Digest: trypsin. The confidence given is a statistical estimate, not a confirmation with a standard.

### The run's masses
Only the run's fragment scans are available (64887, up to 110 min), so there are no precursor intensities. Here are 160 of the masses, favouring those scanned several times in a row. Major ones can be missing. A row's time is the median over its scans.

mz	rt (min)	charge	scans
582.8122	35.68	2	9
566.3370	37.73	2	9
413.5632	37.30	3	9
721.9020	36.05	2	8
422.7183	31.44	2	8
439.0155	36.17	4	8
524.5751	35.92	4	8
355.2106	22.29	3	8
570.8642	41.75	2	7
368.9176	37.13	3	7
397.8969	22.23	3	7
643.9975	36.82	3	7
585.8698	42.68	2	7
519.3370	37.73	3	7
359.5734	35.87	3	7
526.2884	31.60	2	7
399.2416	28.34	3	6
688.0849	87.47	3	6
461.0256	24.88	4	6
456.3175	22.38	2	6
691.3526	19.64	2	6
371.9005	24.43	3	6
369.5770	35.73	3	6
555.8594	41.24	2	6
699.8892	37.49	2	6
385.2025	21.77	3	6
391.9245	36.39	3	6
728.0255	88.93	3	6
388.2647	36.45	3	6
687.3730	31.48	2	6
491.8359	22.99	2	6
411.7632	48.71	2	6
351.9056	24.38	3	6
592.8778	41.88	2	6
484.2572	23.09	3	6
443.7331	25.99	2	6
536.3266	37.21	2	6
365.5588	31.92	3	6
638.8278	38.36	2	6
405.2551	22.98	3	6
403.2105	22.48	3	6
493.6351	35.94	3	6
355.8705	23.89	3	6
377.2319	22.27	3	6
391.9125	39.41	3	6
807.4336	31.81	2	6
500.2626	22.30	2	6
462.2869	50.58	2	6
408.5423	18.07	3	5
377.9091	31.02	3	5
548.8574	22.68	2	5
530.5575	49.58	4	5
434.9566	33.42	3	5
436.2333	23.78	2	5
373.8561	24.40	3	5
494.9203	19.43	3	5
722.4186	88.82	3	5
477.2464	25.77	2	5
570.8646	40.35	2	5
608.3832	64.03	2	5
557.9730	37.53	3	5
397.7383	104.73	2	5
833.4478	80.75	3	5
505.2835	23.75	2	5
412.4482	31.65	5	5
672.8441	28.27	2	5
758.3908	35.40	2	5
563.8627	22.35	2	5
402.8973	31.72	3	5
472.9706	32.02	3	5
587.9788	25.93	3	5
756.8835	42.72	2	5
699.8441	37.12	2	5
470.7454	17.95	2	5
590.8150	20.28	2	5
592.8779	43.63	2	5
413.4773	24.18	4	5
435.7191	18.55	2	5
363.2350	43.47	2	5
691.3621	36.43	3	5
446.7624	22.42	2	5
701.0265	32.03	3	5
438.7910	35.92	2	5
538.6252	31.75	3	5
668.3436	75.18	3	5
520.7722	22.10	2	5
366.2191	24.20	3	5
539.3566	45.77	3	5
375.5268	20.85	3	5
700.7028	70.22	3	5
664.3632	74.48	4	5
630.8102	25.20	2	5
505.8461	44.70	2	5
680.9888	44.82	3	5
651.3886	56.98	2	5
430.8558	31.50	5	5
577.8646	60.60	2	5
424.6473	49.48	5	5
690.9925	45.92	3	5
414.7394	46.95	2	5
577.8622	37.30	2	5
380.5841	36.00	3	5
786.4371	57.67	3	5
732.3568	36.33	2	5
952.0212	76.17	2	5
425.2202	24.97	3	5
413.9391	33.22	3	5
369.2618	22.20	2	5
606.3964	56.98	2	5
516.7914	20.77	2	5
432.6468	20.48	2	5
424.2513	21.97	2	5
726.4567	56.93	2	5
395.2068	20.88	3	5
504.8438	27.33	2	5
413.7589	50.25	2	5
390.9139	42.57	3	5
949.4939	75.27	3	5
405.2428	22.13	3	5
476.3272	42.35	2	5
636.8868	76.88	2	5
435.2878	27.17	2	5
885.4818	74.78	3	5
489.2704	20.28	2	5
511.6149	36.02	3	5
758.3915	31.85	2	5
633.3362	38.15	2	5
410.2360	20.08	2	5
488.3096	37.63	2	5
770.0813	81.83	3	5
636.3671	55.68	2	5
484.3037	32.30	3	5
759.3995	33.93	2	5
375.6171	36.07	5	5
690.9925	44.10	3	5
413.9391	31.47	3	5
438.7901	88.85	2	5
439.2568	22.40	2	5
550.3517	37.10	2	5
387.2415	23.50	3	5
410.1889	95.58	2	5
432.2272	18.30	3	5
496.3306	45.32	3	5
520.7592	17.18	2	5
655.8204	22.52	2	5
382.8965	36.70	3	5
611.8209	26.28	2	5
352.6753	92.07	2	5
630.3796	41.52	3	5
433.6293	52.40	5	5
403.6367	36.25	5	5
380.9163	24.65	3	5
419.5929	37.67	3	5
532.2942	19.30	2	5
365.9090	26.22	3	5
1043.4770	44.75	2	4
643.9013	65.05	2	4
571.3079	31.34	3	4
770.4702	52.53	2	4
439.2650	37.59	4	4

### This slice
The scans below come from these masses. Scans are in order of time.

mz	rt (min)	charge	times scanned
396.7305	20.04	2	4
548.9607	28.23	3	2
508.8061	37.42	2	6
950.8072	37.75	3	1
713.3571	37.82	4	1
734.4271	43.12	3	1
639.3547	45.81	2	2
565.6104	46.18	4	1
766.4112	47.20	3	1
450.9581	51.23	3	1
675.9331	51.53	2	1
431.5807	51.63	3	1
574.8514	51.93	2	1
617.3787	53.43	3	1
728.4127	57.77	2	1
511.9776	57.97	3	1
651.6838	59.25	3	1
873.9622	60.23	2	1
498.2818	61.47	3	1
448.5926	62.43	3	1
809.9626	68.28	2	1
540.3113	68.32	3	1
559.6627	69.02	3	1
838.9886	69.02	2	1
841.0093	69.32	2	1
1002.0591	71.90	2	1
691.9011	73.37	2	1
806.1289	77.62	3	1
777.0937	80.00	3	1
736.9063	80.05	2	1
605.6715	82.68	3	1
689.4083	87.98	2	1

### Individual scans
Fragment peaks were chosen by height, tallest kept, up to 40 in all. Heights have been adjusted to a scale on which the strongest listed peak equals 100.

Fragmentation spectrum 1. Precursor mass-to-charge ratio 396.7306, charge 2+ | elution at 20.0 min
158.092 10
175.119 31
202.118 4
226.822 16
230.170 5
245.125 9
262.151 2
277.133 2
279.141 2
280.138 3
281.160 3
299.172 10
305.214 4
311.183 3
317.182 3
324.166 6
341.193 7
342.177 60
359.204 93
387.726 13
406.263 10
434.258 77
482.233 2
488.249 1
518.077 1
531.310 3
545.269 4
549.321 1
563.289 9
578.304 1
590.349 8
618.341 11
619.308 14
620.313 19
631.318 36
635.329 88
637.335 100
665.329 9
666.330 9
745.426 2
Fragment matches: none made
Best hit: no confident match

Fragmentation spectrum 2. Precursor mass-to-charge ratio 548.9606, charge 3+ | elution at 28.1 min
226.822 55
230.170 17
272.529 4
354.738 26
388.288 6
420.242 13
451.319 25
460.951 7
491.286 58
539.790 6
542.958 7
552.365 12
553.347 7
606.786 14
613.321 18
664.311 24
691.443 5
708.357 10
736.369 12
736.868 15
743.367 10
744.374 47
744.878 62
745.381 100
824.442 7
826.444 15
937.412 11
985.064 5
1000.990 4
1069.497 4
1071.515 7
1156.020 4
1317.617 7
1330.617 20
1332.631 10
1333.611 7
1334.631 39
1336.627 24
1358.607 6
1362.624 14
Fragment matches:
* 451.32 = y1
* 552.37 = y2
* 354.74 = y3++
* 491.29 = y6++
* 613.32 = y8++
* 420.24 = b1
* 664.31 = b3
* 937.41 = b6
* 691.44 = y3-NH3
* 539.79 = y7-H2O++
* 542.96 = precursor-H2O+++
Best hit: [TMTpro]-DEDGTDRTK[TMTpro] (confidence 99%)

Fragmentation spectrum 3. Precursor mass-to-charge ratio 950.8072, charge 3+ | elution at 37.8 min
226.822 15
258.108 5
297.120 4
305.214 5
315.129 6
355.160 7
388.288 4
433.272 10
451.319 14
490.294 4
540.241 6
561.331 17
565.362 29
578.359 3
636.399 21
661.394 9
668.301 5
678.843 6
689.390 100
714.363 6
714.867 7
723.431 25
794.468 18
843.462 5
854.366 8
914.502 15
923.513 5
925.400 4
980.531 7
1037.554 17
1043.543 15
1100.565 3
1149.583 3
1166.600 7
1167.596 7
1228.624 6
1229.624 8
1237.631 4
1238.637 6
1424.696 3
Fragment matches:
* 451.32 = y1
* 565.36 = y2
* 636.40 = y3
* 723.43 = y4
* 794.47 = y5
* 923.51 = y6
* 980.53 = y7
* 1037.55 = y8
* 1166.60 = y9
* 1237.63 = y10
* 433.27 = b1
* 490.29 = b2
* 561.33 = b3
* 689.39 = b4
* 843.46 = b6
* 914.50 = b7
* 1043.54 = b8
* 1100.57 = b9
* 1228.62 = b10
* 661.39 = a4
* 258.11 = internal-GAE
* 297.12 = internal-EGQ-H2O
* 315.13 = internal-EGQ
* 355.16 = internal-PGAE
* 540.24 = internal-PGAEGQ
* 305.21 = tag ion
* 1167.60 = y9 isotope
* 1229.62 = b10 isotope
Best hit: [TMTpro]-QGAQPGAEGQQADAAEGGEASANK[TMTpro] (confidence 99%)

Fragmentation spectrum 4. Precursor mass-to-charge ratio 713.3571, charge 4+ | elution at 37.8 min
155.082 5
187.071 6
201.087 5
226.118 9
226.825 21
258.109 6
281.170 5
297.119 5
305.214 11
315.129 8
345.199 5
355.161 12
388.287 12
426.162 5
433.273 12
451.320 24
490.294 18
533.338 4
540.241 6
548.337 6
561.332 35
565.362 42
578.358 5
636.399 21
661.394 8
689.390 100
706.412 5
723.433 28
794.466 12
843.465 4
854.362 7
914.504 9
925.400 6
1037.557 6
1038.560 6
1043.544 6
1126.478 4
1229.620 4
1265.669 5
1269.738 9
The same neutral mass as scan 3, at another charge and at about the same time. The peaks in common include that scan's b7, b8, y1, y2, y3, y4, y5 and y8.
Fragment matches:
* 451.32 = y1
* 565.36 = y2
* 636.40 = y3
* 723.43 = y4
* 794.47 = y5
* 1037.56 = y8
* 433.27 = b1
* 490.29 = b2
* 561.33 = b3
* 689.39 = b4
* 843.47 = b6
* 914.50 = b7
* 1043.54 = b8
* 548.34 = y2-NH3
* 706.41 = y4-NH3
* 533.34 = a3
* 661.39 = a4
* 155.08 = internal-PG
* 187.07 = internal-EG
* 201.09 = internal-AE
* 226.12 = internal-QP
* 258.11 = internal-GAE
* 297.12 = internal-EGQ-H2O
* 315.13 = internal-EGQ
* 355.16 = internal-PGAE
* 540.24 = internal-PGAEGQ
* 305.21 = tag ion
* 1038.56 = y8 isotope
Best hit: [TMTpro]-QGAQPGAEGQQADAAEGGEASANK[TMTpro] (confidence 99%)

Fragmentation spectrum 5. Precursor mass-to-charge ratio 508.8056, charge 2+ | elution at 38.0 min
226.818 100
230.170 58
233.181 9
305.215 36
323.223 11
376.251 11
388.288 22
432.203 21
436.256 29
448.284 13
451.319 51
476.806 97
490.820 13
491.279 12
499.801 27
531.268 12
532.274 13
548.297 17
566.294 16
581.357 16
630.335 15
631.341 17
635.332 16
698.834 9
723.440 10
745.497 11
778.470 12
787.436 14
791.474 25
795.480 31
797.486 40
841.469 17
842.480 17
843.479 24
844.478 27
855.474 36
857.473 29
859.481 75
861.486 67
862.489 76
Fragment matches: none made
Best hit: no peptide assigned

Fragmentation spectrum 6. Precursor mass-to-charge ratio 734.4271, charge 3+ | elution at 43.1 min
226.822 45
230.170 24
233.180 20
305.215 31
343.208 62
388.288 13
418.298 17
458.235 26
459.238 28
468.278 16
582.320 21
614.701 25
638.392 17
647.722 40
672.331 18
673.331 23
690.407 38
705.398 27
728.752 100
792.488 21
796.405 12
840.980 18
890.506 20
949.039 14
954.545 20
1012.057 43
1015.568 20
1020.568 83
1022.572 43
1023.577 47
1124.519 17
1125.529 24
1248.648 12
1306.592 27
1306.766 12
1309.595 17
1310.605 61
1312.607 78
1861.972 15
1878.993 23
Fragment matches:
* 792.49 = y4
* 418.30 = b1
* 705.40 = b7++
* 890.51 = y5-NH3
* 728.75 = precursor-NH3+++
* 305.22 = tag ion
Best hit: [TMTpro]-LK[TMTpro]NSNEDK[TMTpro]VQN (confidence 60%); else none of these (confidence 40%)

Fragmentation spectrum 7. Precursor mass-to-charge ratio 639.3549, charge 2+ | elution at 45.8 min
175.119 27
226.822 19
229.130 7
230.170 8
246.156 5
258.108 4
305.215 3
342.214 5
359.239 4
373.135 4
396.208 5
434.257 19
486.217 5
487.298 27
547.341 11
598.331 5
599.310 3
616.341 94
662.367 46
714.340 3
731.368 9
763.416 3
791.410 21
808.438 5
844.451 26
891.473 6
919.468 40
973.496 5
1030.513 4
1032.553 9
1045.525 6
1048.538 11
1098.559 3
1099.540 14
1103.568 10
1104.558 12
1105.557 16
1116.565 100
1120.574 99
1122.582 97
Fragment matches:
* 175.12 = y1
* 246.16 = y2
* 359.24 = y3
* 487.30 = y4
* 616.34 = y5
* 731.37 = y6
* 844.45 = y7
* 434.26 = b1
* 547.34 = b2
* 662.37 = b3
* 791.41 = b4
* 919.47 = b5
* 1032.55 = b6
* 229.13 = y2-NH3
* 342.21 = y3-NH3
* 598.33 = y5-H2O
* 599.31 = y5-NH3
* 714.34 = y6-NH3
* 763.42 = a4
* 891.47 = a5
* 258.11 = internal-EQ
* 373.14 = internal-DEQ
* 486.22 = internal-IDEQ
* 305.22 = tag ion
Best hit: [TMTpro]-EIDEQIAR (confidence 99%)

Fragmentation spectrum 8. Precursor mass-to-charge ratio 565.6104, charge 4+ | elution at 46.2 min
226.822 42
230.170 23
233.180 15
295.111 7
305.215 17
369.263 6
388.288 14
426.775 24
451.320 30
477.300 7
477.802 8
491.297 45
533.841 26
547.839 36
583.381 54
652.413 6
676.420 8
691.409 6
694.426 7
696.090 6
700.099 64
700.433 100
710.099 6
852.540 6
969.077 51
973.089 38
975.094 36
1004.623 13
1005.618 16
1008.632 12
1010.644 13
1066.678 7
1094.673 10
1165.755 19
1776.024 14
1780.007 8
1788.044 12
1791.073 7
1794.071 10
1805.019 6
Fragment matches:
* 451.32 = y1
* 1165.76 = y5
* 583.38 = y5++
* 369.26 = b1++
* 852.54 = b2
* 426.78 = b2++
* 491.30 = b3++
* 1094.67 = b4
* 547.84 = b4++
* 1066.68 = a4
* 305.22 = tag ion
Best hit: [TMTpro]-K[TMTpro]DEIPANK[TMTpro]K[TMTpro] (confidence 99%)

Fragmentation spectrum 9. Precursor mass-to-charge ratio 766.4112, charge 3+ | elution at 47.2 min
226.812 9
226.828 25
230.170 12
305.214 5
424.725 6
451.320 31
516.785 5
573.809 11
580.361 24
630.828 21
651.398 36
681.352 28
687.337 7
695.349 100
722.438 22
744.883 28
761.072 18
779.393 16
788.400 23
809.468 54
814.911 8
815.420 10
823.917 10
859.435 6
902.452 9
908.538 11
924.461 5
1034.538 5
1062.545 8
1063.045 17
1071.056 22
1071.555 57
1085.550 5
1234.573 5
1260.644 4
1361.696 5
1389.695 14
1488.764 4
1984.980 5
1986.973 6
Fragment matches:
* 451.32 = y1
* 580.36 = y2
* 651.40 = y3
* 722.44 = y4
* 809.47 = y5
* 908.54 = y6
* 424.73 = b4++
* 516.79 = b6++
* 573.81 = b7++
* 1260.64 = b8
* 630.83 = b8++
* 1389.70 = b9
* 695.35 = b9++
* 1488.76 = b10
* 744.88 = b10++
* 788.40 = b11++
* 823.92 = b12++
* 859.44 = b13++
* 902.45 = b5-NH3
* 779.39 = b11-H2O++
* 814.91 = b12-H2O++
* 1361.70 = a9
* 305.21 = tag ion
* 815.42 = b12-H2O++ isotope
Best hit: [TMTpro]-EREEALNNEVSAAEK[TMTpro] (confidence 99%)

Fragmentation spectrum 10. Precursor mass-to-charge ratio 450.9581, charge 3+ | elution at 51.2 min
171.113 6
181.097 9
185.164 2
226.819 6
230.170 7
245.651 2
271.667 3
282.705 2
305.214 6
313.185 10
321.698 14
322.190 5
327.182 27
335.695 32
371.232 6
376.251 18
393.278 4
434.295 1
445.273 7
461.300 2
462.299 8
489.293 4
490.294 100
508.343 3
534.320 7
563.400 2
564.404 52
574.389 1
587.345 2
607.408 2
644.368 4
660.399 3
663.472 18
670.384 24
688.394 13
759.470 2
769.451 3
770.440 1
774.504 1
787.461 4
Fragment matches:
* 564.40 = y2
* 282.71 = y2++
* 663.47 = y3
* 376.25 = b1
* 490.29 = b2
* 587.35 = b3
* 688.39 = b4
* 787.46 = b5
* 434.30 = y1-NH3
* 670.38 = b4-H2O
* 769.45 = b5-H2O
* 770.44 = b5-NH3
* 462.30 = a2
* 660.40 = a4
* 759.47 = a5
* 305.21 = tag ion
Best hit: [TMTpro]-ANPTVIK[TMTpro] (confidence 99%)

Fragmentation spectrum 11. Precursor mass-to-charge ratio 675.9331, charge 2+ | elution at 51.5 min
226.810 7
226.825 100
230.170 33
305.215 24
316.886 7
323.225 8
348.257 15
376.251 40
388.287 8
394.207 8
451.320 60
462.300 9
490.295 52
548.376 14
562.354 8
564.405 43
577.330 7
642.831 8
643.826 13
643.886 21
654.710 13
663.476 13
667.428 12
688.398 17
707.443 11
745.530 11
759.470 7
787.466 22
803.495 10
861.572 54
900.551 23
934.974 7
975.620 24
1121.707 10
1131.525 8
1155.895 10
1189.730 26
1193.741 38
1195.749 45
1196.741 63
Same neutral mass as scan 10, in a different charge state and at about the same time. The peaks in common include scan 10's b1, b2, b4, b5, y2 and y3.
Fragment matches:
* 451.32 = y1
* 564.41 = y2
* 663.48 = y3
* 861.57 = y5
* 975.62 = y6
* 376.25 = b1
* 490.30 = b2
* 688.40 = b4
* 787.47 = b5
* 900.55 = b6
* 348.26 = a1
* 462.30 = a2
* 759.47 = a5
* 667.43 = precursor-NH3++
* 305.22 = tag ion
Best hit: [TMTpro]-ANPTVIK[TMTpro] (confidence 98%)

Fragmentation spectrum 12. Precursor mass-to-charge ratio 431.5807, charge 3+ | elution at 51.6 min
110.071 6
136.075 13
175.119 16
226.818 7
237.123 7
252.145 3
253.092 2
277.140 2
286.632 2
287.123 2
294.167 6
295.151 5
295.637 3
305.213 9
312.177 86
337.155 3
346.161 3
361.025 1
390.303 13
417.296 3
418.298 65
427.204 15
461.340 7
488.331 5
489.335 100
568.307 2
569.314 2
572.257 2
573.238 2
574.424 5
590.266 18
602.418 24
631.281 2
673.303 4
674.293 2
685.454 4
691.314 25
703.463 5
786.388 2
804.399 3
Fragment matches:
* 175.12 = y1
* 312.18 = y2
* 427.20 = y3
* 590.27 = y4
* 295.64 = y4++
* 691.31 = y5
* 346.16 = y5++
* 804.40 = y6
* 418.30 = b1
* 489.34 = b2
* 602.42 = b3
* 703.46 = b4
* 294.17 = y2-H2O
* 295.15 = y2-NH3
* 572.26 = y4-H2O
* 573.24 = y4-NH3
* 286.63 = y4-H2O++
* 287.12 = y4-NH3++
* 673.30 = y5-H2O
* 674.29 = y5-NH3
* 337.16 = y5-H2O++
* 786.39 = y6-H2O
* 685.45 = b4-H2O
* 390.30 = a1
* 461.34 = a2
* 574.42 = a3
* 253.09 = internal-DH
* 110.07 = imm(H)
* 136.08 = imm(Y)
* 305.21 = tag ion
Best hit: [TMTpro]-LALTYDHR (confidence 99%)

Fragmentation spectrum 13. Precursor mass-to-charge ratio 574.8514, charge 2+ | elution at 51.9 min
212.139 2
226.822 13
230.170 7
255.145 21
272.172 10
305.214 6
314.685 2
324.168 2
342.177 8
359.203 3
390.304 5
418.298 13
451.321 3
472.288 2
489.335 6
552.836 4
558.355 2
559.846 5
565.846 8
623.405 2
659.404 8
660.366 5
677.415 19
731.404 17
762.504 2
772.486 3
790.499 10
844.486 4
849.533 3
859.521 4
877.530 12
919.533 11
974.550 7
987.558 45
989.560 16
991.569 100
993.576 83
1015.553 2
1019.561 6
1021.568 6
Fragment matches:
* 272.17 = y2
* 359.20 = y3
* 472.29 = y4
* 660.37 = y6
* 731.40 = y7
* 418.30 = b1
* 489.34 = b2
* 677.42 = b4
* 790.50 = b5
* 877.53 = b6
* 255.15 = y2-NH3
* 342.18 = y3-NH3
* 558.36 = b3-H2O
* 659.40 = b4-H2O
* 772.49 = b5-H2O
* 859.52 = b6-H2O
* 390.30 = a1
* 762.50 = a5
* 849.53 = a6
* 565.85 = precursor-H2O++
* 305.21 = tag ion
Best hit: [TMTpro]-IASTLSPR (confidence 99%)

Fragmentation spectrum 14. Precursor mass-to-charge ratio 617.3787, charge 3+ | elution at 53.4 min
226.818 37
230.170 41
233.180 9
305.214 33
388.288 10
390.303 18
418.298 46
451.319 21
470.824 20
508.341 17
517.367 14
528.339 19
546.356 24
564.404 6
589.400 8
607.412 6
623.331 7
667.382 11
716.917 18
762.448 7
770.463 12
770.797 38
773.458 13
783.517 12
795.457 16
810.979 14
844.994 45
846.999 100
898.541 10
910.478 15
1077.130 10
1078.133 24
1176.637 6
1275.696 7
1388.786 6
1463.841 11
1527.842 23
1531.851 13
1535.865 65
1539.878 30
Fragment matches:
* 451.32 = y1
* 508.34 = y2
* 470.82 = y3++
* 528.34 = y4++
* 667.38 = y6++
* 716.92 = y7++
* 418.30 = b1
* 517.37 = b2
* 795.46 = b4
* 910.48 = b5
* 390.30 = a1
* 305.21 = tag ion
Best hit: [TMTpro]-IVYDDK[TMTpro]GK[TMTpro] (confidence 99%)

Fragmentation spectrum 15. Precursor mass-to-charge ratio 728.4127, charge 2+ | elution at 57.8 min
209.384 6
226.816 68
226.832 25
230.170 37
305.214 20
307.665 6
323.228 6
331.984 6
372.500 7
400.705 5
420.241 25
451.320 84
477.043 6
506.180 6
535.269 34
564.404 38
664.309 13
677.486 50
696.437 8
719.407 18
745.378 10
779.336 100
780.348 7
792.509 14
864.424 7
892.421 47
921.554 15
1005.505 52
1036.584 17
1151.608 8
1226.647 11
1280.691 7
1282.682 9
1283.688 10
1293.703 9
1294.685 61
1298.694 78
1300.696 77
Fragment matches:
* 451.32 = y1
* 564.40 = y2
* 677.49 = y3
* 792.51 = y4
* 921.55 = y5
* 1036.58 = y6
* 420.24 = b1
* 535.27 = b2
* 664.31 = b3
* 779.34 = b4
* 892.42 = b5
* 1005.51 = b6
* 864.42 = a5
* 719.41 = precursor-H2O++
* 305.21 = tag ion
Best hit: [TMTpro]-DDEDILK[TMTpro] (confidence 99%)

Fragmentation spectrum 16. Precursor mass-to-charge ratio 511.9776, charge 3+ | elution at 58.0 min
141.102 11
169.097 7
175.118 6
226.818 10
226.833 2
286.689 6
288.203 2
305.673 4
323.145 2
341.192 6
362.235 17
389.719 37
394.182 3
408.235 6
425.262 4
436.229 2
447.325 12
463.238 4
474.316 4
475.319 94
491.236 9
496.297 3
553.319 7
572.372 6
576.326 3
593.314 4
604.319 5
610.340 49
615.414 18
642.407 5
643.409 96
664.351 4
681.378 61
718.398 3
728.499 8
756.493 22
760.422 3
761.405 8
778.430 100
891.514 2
Fragment matches:
* 175.12 = y1
* 288.20 = y2
* 425.26 = y3
* 496.30 = y4
* 553.32 = y5
* 610.34 = y6
* 305.67 = y6++
* 681.38 = y7
* 341.19 = y7++
* 778.43 = y8
* 389.72 = y8++
* 891.51 = y9
* 362.24 = b1
* 475.32 = b2
* 572.37 = b3
* 643.41 = b4
* 756.49 = b5
* 408.24 = y3-NH3
* 593.31 = y6-NH3
* 664.35 = y7-NH3
* 761.41 = y8-NH3
* 447.33 = a2
* 615.41 = a4
* 728.50 = a5
* 141.10 = internal-PA-CO
* 169.10 = internal-PA
* 323.15 = internal-GGAH
* 491.24 = internal-PAGGAH
Best hit: [TMTpro]-GIPALPAGGAHIR (confidence 99%)

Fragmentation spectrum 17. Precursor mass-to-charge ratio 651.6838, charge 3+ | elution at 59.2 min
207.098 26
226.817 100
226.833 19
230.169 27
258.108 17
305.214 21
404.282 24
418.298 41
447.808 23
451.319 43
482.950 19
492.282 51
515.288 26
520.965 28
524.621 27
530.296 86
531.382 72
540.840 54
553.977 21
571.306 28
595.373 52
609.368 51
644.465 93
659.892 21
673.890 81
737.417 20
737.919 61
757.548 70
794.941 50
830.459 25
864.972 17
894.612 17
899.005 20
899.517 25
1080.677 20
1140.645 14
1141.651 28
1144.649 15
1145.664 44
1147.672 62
Fragment matches:
* 207.10 = y2
* 418.30 = b1
* 531.38 = b2
* 644.47 = b3
* 757.55 = b4
* 894.61 = b5
* 447.81 = b5++
* 1080.68 = b7
* 540.84 = b7++
* 609.37 = b8++
* 673.89 = b9++
* 737.92 = b10++
* 794.94 = b11++
* 830.46 = b12++
* 864.97 = b13-H2O++
* 258.11 = internal-EQ
* 305.21 = tag ion
Best hit: [TMTpro]-ILILHADHEQNASTS (confidence 99%)

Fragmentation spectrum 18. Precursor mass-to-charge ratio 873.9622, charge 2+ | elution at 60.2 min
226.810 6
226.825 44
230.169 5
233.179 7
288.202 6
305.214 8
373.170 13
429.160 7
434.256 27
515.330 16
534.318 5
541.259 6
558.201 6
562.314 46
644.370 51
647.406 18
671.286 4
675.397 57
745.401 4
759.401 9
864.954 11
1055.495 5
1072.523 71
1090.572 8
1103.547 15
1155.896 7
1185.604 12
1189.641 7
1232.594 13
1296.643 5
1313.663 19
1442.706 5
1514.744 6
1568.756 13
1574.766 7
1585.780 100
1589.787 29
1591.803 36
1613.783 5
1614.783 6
Fragment matches:
* 288.20 = y2
* 515.33 = y4
* 644.37 = y5
* 759.40 = y6
* 1072.52 = y9
* 1185.60 = y10
* 1313.66 = y11
* 434.26 = b1
* 562.31 = b2
* 675.40 = b3
* 1103.55 = b7
* 1232.59 = b8
* 1055.50 = y9-NH3
* 1296.64 = y11-NH3
* 534.32 = a2
* 647.41 = a3
* 864.95 = precursor-H2O++
* 429.16 = internal-PSED
* 558.20 = internal-PSEDE
* 671.29 = internal-PSEDEL
* 305.21 = tag ion
Best hit: [TMTpro]-EQIPSEDELNLR (confidence 99%)

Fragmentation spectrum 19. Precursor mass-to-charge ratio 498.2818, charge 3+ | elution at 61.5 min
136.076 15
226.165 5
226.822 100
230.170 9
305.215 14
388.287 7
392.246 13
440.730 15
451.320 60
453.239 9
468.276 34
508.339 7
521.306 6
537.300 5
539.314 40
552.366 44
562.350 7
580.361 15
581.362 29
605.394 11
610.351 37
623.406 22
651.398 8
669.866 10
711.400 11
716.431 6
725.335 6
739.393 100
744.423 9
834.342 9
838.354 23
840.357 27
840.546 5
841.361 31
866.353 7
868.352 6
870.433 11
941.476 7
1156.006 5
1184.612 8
Fragment matches:
* 451.32 = y1
* 226.17 = y1++
* 552.37 = y2
* 623.41 = y3
* 392.25 = b1
* 539.31 = b2
* 610.35 = b3
* 739.39 = b4
* 870.43 = b5
* 941.48 = b6
* 605.39 = y3-H2O
* 521.31 = b2-H2O
* 711.40 = a4
* 305.22 = tag ion
Best hit: [TMTpro]-SFAEMATK[TMTpro] (confidence 99%)

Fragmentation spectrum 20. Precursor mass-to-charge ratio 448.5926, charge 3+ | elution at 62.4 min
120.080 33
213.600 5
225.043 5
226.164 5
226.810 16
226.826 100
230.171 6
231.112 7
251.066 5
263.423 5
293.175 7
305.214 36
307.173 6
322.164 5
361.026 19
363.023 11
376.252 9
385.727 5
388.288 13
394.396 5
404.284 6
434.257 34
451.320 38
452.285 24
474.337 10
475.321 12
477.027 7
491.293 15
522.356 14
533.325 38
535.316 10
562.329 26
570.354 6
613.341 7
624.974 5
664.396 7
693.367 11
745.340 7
Fragment matches: none made
Best hit: no reliable match

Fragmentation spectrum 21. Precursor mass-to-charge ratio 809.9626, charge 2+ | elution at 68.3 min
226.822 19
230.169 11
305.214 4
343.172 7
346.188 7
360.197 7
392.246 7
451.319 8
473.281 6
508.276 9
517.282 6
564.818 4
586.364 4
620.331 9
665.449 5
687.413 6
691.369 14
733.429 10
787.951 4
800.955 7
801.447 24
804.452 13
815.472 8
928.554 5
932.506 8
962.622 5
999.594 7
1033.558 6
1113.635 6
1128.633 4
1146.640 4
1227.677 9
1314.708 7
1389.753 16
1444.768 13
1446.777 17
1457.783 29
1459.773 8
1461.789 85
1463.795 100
Fragment matches:
* 360.20 = y3
* 473.28 = y4
* 586.36 = y5
* 687.41 = y6
* 815.47 = y7
* 928.55 = y8
* 999.59 = y9
* 1113.64 = y10
* 1227.68 = y11
* 392.25 = b1
* 620.33 = b3
* 691.37 = b4
* 804.45 = b5
* 932.51 = b6
* 1033.56 = b7
* 1146.64 = b8
* 343.17 = y3-NH3
* 1128.63 = b8-H2O
* 800.96 = precursor-H2O++
* 801.45 = precursor-NH3++
* 305.21 = tag ion
Best hit: [TMTpro]-SNNALQTIINAR (confidence 99%)

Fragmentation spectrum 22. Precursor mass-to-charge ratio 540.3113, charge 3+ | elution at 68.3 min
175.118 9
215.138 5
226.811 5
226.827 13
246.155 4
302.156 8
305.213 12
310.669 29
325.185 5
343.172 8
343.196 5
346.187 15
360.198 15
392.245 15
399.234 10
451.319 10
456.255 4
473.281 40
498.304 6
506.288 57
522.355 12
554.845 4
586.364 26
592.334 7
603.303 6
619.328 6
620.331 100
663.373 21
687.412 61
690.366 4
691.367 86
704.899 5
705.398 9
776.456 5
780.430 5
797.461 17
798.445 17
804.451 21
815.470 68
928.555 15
Same neutral mass as scan 21, at another charge and at about the same time. Recurring here: that scan's b4, b5, y3, y4, y5, y6, y7 and y8.
Fragment matches:
* 175.12 = y1
* 246.16 = y2
* 360.20 = y3
* 473.28 = y4
* 586.36 = y5
* 687.41 = y6
* 815.47 = y7
* 928.56 = y8
* 392.25 = b1
* 506.29 = b2
* 620.33 = b3
* 691.37 = b4
* 804.45 = b5
* 343.17 = y3-NH3
* 456.26 = y4-NH3
* 797.46 = y7-H2O
* 798.45 = y7-NH3
* 399.23 = y7-H2O++
* 603.30 = b3-NH3
* 592.33 = a3
* 663.37 = a4
* 776.46 = a5
* 215.14 = internal-TI
* 325.19 = internal-LQT-H2O
* 343.20 = internal-LQT
* 305.21 = tag ion
Best hit: [TMTpro]-SNNALQTIINAR (confidence 99%)

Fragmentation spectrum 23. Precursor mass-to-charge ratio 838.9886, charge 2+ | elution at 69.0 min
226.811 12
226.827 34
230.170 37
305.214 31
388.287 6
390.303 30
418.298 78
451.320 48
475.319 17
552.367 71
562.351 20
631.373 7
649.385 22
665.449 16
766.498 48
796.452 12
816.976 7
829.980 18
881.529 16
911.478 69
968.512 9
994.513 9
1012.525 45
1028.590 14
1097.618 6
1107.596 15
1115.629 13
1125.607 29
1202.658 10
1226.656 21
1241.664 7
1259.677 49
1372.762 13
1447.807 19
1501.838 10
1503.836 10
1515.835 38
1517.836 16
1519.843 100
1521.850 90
Fragment matches:
* 451.32 = y1
* 552.37 = y2
* 665.45 = y3
* 766.50 = y4
* 881.53 = y5
* 1028.59 = y6
* 1115.63 = y7
* 1202.66 = y8
* 1259.68 = y9
* 418.30 = b1
* 475.32 = b2
* 562.35 = b3
* 649.39 = b4
* 796.45 = b5
* 911.48 = b6
* 1012.53 = b7
* 1125.61 = b8
* 1226.66 = b9
* 1097.62 = y7-H2O
* 1241.66 = y9-H2O
* 631.37 = b4-H2O
* 994.51 = b7-H2O
* 1107.60 = b8-H2O
* 390.30 = a1
* 829.98 = precursor-H2O++
* 305.21 = tag ion
Best hit: [TMTpro]-IGSSFDTITK[TMTpro] (confidence 99%)

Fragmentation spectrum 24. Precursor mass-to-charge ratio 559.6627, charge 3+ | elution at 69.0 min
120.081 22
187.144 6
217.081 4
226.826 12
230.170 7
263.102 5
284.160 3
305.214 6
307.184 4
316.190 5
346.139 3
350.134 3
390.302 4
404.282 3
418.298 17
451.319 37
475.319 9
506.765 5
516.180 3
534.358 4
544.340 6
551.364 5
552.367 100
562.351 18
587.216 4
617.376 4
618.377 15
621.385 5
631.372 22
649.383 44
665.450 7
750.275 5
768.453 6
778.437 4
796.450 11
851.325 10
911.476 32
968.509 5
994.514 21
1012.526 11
Same neutral mass as scan 23, in a different charge state and at about the same time. Shared peaks include scan 23's b3, b4, b5, b6, b7, y1, y2 and y3.
Fragment matches:
* 451.32 = y1
* 552.37 = y2
* 665.45 = y3
* 418.30 = b1
* 475.32 = b2
* 562.35 = b3
* 649.38 = b4
* 796.45 = b5
* 911.48 = b6
* 1012.53 = b7
* 544.34 = b3-H2O
* 631.37 = b4-H2O
* 778.44 = b5-H2O
* 994.51 = b7-H2O
* 390.30 = a1
* 534.36 = a3
* 621.39 = a4
* 768.45 = a5
* 217.08 = internal-DT
* 263.10 = internal-FD
* 350.13 = internal-SFD
* 120.08 = imm(F)
* 305.21 = tag ion
Best hit: [TMTpro]-IGSSFDTITK[TMTpro] (confidence 99%)

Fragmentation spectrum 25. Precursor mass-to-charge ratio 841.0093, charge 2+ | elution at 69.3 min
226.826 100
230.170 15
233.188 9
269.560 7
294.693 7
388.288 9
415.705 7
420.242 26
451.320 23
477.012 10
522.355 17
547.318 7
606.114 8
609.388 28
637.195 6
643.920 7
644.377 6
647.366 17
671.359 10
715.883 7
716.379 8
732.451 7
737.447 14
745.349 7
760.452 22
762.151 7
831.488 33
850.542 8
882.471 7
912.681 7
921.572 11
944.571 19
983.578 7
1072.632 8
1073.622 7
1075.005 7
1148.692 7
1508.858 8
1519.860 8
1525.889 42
Fragment matches:
* 451.32 = y1
* 522.36 = y2
* 609.39 = y3
* 737.45 = y4
* 921.57 = y6
* 1148.69 = y8
* 420.24 = b1
* 647.37 = b3
* 760.45 = b4
* 831.49 = b5
* 944.57 = b6
* 1072.63 = b7
* 732.45 = a4
Best hit: [TMTpro]-DLNLALQSAK[TMTpro] (confidence 99%)

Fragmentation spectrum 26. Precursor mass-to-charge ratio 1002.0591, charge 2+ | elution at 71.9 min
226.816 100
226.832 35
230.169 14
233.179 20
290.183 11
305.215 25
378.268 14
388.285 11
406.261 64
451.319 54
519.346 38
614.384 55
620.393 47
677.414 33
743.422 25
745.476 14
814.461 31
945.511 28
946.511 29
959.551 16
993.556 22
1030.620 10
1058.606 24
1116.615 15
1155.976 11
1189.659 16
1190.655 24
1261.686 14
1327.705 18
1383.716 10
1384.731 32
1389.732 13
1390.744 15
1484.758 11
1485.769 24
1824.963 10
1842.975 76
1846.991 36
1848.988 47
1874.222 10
Fragment matches:
* 451.32 = y1
* 614.38 = y2
* 743.42 = y3
* 814.46 = y4
* 945.51 = y5
* 1383.72 = y10
* 1484.76 = y11
* 406.26 = b1
* 519.35 = b2
* 620.39 = b3
* 677.41 = b4
* 1058.61 = b8
* 1189.66 = b9
* 1389.73 = b11
* 378.27 = a1
* 1030.62 = a8
* 993.56 = precursor-NH3++
* 305.22 = tag ion
* 946.51 = y5 isotope
* 1190.66 = b9 isotope
* 1390.74 = b11 isotope
Best hit: [TMTpro]-TITGPNGLMAEYK[TMTpro] (confidence 99%)

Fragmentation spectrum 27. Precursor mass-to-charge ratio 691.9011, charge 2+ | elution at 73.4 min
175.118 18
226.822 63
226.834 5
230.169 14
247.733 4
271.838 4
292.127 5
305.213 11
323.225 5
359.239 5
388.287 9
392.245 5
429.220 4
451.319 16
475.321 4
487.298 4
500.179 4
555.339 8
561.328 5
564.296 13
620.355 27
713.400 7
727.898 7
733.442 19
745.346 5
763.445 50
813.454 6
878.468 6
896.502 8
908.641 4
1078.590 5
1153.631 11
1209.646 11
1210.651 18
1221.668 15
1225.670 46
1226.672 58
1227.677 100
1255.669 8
Fragment matches:
* 175.12 = y1
* 359.24 = y3
* 487.30 = y4
* 763.45 = y6
* 878.47 = y7
* 392.25 = b1
* 620.36 = b3
* 733.44 = b4
* 896.50 = b5
* 305.21 = tag ion
Best hit: [TMTpro]-SLDIYQALR (confidence 99%)

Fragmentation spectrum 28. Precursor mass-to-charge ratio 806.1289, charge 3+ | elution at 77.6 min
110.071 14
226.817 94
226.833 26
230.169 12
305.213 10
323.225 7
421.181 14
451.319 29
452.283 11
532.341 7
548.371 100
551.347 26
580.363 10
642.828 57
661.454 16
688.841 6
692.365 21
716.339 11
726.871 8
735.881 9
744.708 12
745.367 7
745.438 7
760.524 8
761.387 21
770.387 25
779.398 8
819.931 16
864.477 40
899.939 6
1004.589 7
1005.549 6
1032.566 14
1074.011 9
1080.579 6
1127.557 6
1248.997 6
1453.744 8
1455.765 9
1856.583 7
Fragment matches:
* 451.32 = y1
* 548.37 = y2
* 661.45 = y3
* 760.52 = y4
* 452.28 = b1
* 551.35 = b2
* 864.48 = b5
* 1032.57 = b7
* 642.83 = b9++
* 692.37 = b10++
* 735.88 = b11++
* 779.40 = b12++
* 726.87 = b11-H2O++
* 770.39 = b12-H2O++
* 819.93 = b13-H2O++
* 421.18 = internal-DPAH
* 110.07 = imm(H)
* 305.21 = tag ion
Best hit: [TMTpro]-FVPTDPAHDVSSVVIPK[TMTpro] (confidence 99%)

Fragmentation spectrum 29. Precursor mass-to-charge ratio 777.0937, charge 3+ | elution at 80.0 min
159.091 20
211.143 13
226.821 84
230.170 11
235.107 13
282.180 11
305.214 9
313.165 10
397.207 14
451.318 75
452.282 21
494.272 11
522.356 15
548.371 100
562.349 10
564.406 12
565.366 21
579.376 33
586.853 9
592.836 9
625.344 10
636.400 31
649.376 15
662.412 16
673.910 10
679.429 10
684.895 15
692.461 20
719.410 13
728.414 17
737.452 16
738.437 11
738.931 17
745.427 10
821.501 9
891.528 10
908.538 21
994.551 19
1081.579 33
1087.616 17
Fragment matches:
* 451.32 = y1
* 579.38 = y2
* 692.46 = y3
* 821.50 = y4
* 908.54 = y5
* 452.28 = b1
* 565.37 = b2
* 636.40 = b3
* 737.45 = b4
* 994.55 = b6
* 1081.58 = b7
* 562.35 = y2-NH3
* 159.09 = imm(W)
* 305.21 = tag ion
Best hit: [TMTpro]-FLATQESPGWSELQK[TMTpro] (confidence 99%)

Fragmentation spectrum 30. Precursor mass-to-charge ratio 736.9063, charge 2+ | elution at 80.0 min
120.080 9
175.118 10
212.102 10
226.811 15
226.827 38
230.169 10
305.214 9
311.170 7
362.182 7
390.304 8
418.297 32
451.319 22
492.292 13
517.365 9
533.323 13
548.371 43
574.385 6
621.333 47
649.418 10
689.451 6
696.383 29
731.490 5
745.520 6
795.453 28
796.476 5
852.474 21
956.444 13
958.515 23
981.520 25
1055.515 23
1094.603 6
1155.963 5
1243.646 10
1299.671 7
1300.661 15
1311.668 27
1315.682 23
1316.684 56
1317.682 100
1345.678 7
Fragment matches:
* 175.12 = y1
* 492.29 = y4
* 621.33 = y5
* 311.17 = y5++
* 956.44 = y8
* 1055.52 = y9
* 418.30 = b1
* 517.37 = b2
* 574.39 = b3
* 852.47 = b5
* 981.52 = b6
* 1094.60 = b7
* 362.18 = y3-NH3
* 390.30 = a1
* 120.08 = imm(F)
* 305.21 = tag ion
Best hit: [TMTpro]-IVGYDEIFGR (confidence 99%)

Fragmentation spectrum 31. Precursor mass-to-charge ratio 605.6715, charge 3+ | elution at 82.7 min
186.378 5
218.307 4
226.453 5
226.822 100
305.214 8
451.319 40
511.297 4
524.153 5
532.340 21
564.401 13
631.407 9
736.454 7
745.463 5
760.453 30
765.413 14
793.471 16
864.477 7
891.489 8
Fragment matches:
* 451.32 = y1
* 564.40 = y2
* 736.45 = y4
* 793.47 = y5
* 532.34 = b2
* 631.41 = b3
* 760.45 = b4
* 891.49 = b5
* 305.21 = tag ion
Best hit: [TMTpro]-NLVEMMGGDIK[TMTpro] (confidence 99%)

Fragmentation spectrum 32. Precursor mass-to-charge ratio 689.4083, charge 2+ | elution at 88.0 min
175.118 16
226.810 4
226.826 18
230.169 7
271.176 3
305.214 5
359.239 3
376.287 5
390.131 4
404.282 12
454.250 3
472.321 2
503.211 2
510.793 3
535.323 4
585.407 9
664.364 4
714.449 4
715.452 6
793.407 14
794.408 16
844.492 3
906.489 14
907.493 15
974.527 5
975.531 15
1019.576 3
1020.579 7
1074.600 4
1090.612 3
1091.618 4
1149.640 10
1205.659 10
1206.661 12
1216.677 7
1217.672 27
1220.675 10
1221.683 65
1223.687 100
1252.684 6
Fragment matches:
* 175.12 = y1
* 359.24 = y3
* 472.32 = y4
* 585.41 = y5
* 714.45 = y6
* 974.53 = y8
* 404.28 = b1
* 535.32 = b2
* 664.36 = b3
* 793.41 = b4
* 906.49 = b5
* 1019.58 = b6
* 1090.61 = b7
* 271.18 = y2-NH3
* 376.29 = a1
* 390.13 = internal-MEE
* 305.21 = tag ion
* 907.49 = b5 isotope
Best hit: [TMTpro]-VMEEILALR (confidence 99%)

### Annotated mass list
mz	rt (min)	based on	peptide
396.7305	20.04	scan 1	unassigned
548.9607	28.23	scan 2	[TMTpro]-DEDGTDRTK[TMTpro]
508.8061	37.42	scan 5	unassigned
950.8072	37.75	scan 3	[TMTpro]-QGAQPGAEGQQADAAEGGEASANK[TMTpro]
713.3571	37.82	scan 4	[TMTpro]-QGAQPGAEGQQADAAEGGEASANK[TMTpro]
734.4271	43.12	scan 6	[TMTpro]-LK[TMTpro]NSNEDK[TMTpro]VQN (uncertain)
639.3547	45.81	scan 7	[TMTpro]-EIDEQIAR
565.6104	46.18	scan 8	[TMTpro]-K[TMTpro]DEIPANK[TMTpro]K[TMTpro]
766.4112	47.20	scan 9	[TMTpro]-EREEALNNEVSAAEK[TMTpro]
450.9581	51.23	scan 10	[TMTpro]-ANPTVIK[TMTpro]
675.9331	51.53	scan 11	[TMTpro]-ANPTVIK[TMTpro]
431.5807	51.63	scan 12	[TMTpro]-LALTYDHR
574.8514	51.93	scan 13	[TMTpro]-IASTLSPR
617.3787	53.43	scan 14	[TMTpro]-IVYDDK[TMTpro]GK[TMTpro]
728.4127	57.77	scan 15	[TMTpro]-DDEDILK[TMTpro]
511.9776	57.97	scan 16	[TMTpro]-GIPALPAGGAHIR
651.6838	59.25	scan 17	[TMTpro]-ILILHADHEQNASTS
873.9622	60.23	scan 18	[TMTpro]-EQIPSEDELNLR
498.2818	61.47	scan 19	[TMTpro]-SFAEMATK[TMTpro]
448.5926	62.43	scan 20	unassigned
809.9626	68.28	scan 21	[TMTpro]-SNNALQTIINAR
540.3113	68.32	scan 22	[TMTpro]-SNNALQTIINAR
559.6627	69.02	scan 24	[TMTpro]-IGSSFDTITK[TMTpro]
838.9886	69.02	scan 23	[TMTpro]-IGSSFDTITK[TMTpro]
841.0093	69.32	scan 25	[TMTpro]-DLNLALQSAK[TMTpro]
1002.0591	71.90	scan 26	[TMTpro]-TITGPNGLMAEYK[TMTpro]
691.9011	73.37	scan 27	[TMTpro]-SLDIYQALR
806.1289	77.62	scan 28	[TMTpro]-FVPTDPAHDVSSVVIPK[TMTpro]
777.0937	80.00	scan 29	[TMTpro]-FLATQESPGWSELQK[TMTpro]
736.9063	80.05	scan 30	[TMTpro]-IVGYDEIFGR
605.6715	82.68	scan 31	[TMTpro]-NLVEMMGGDIK[TMTpro]
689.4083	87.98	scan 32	[TMTpro]-VMEEILALR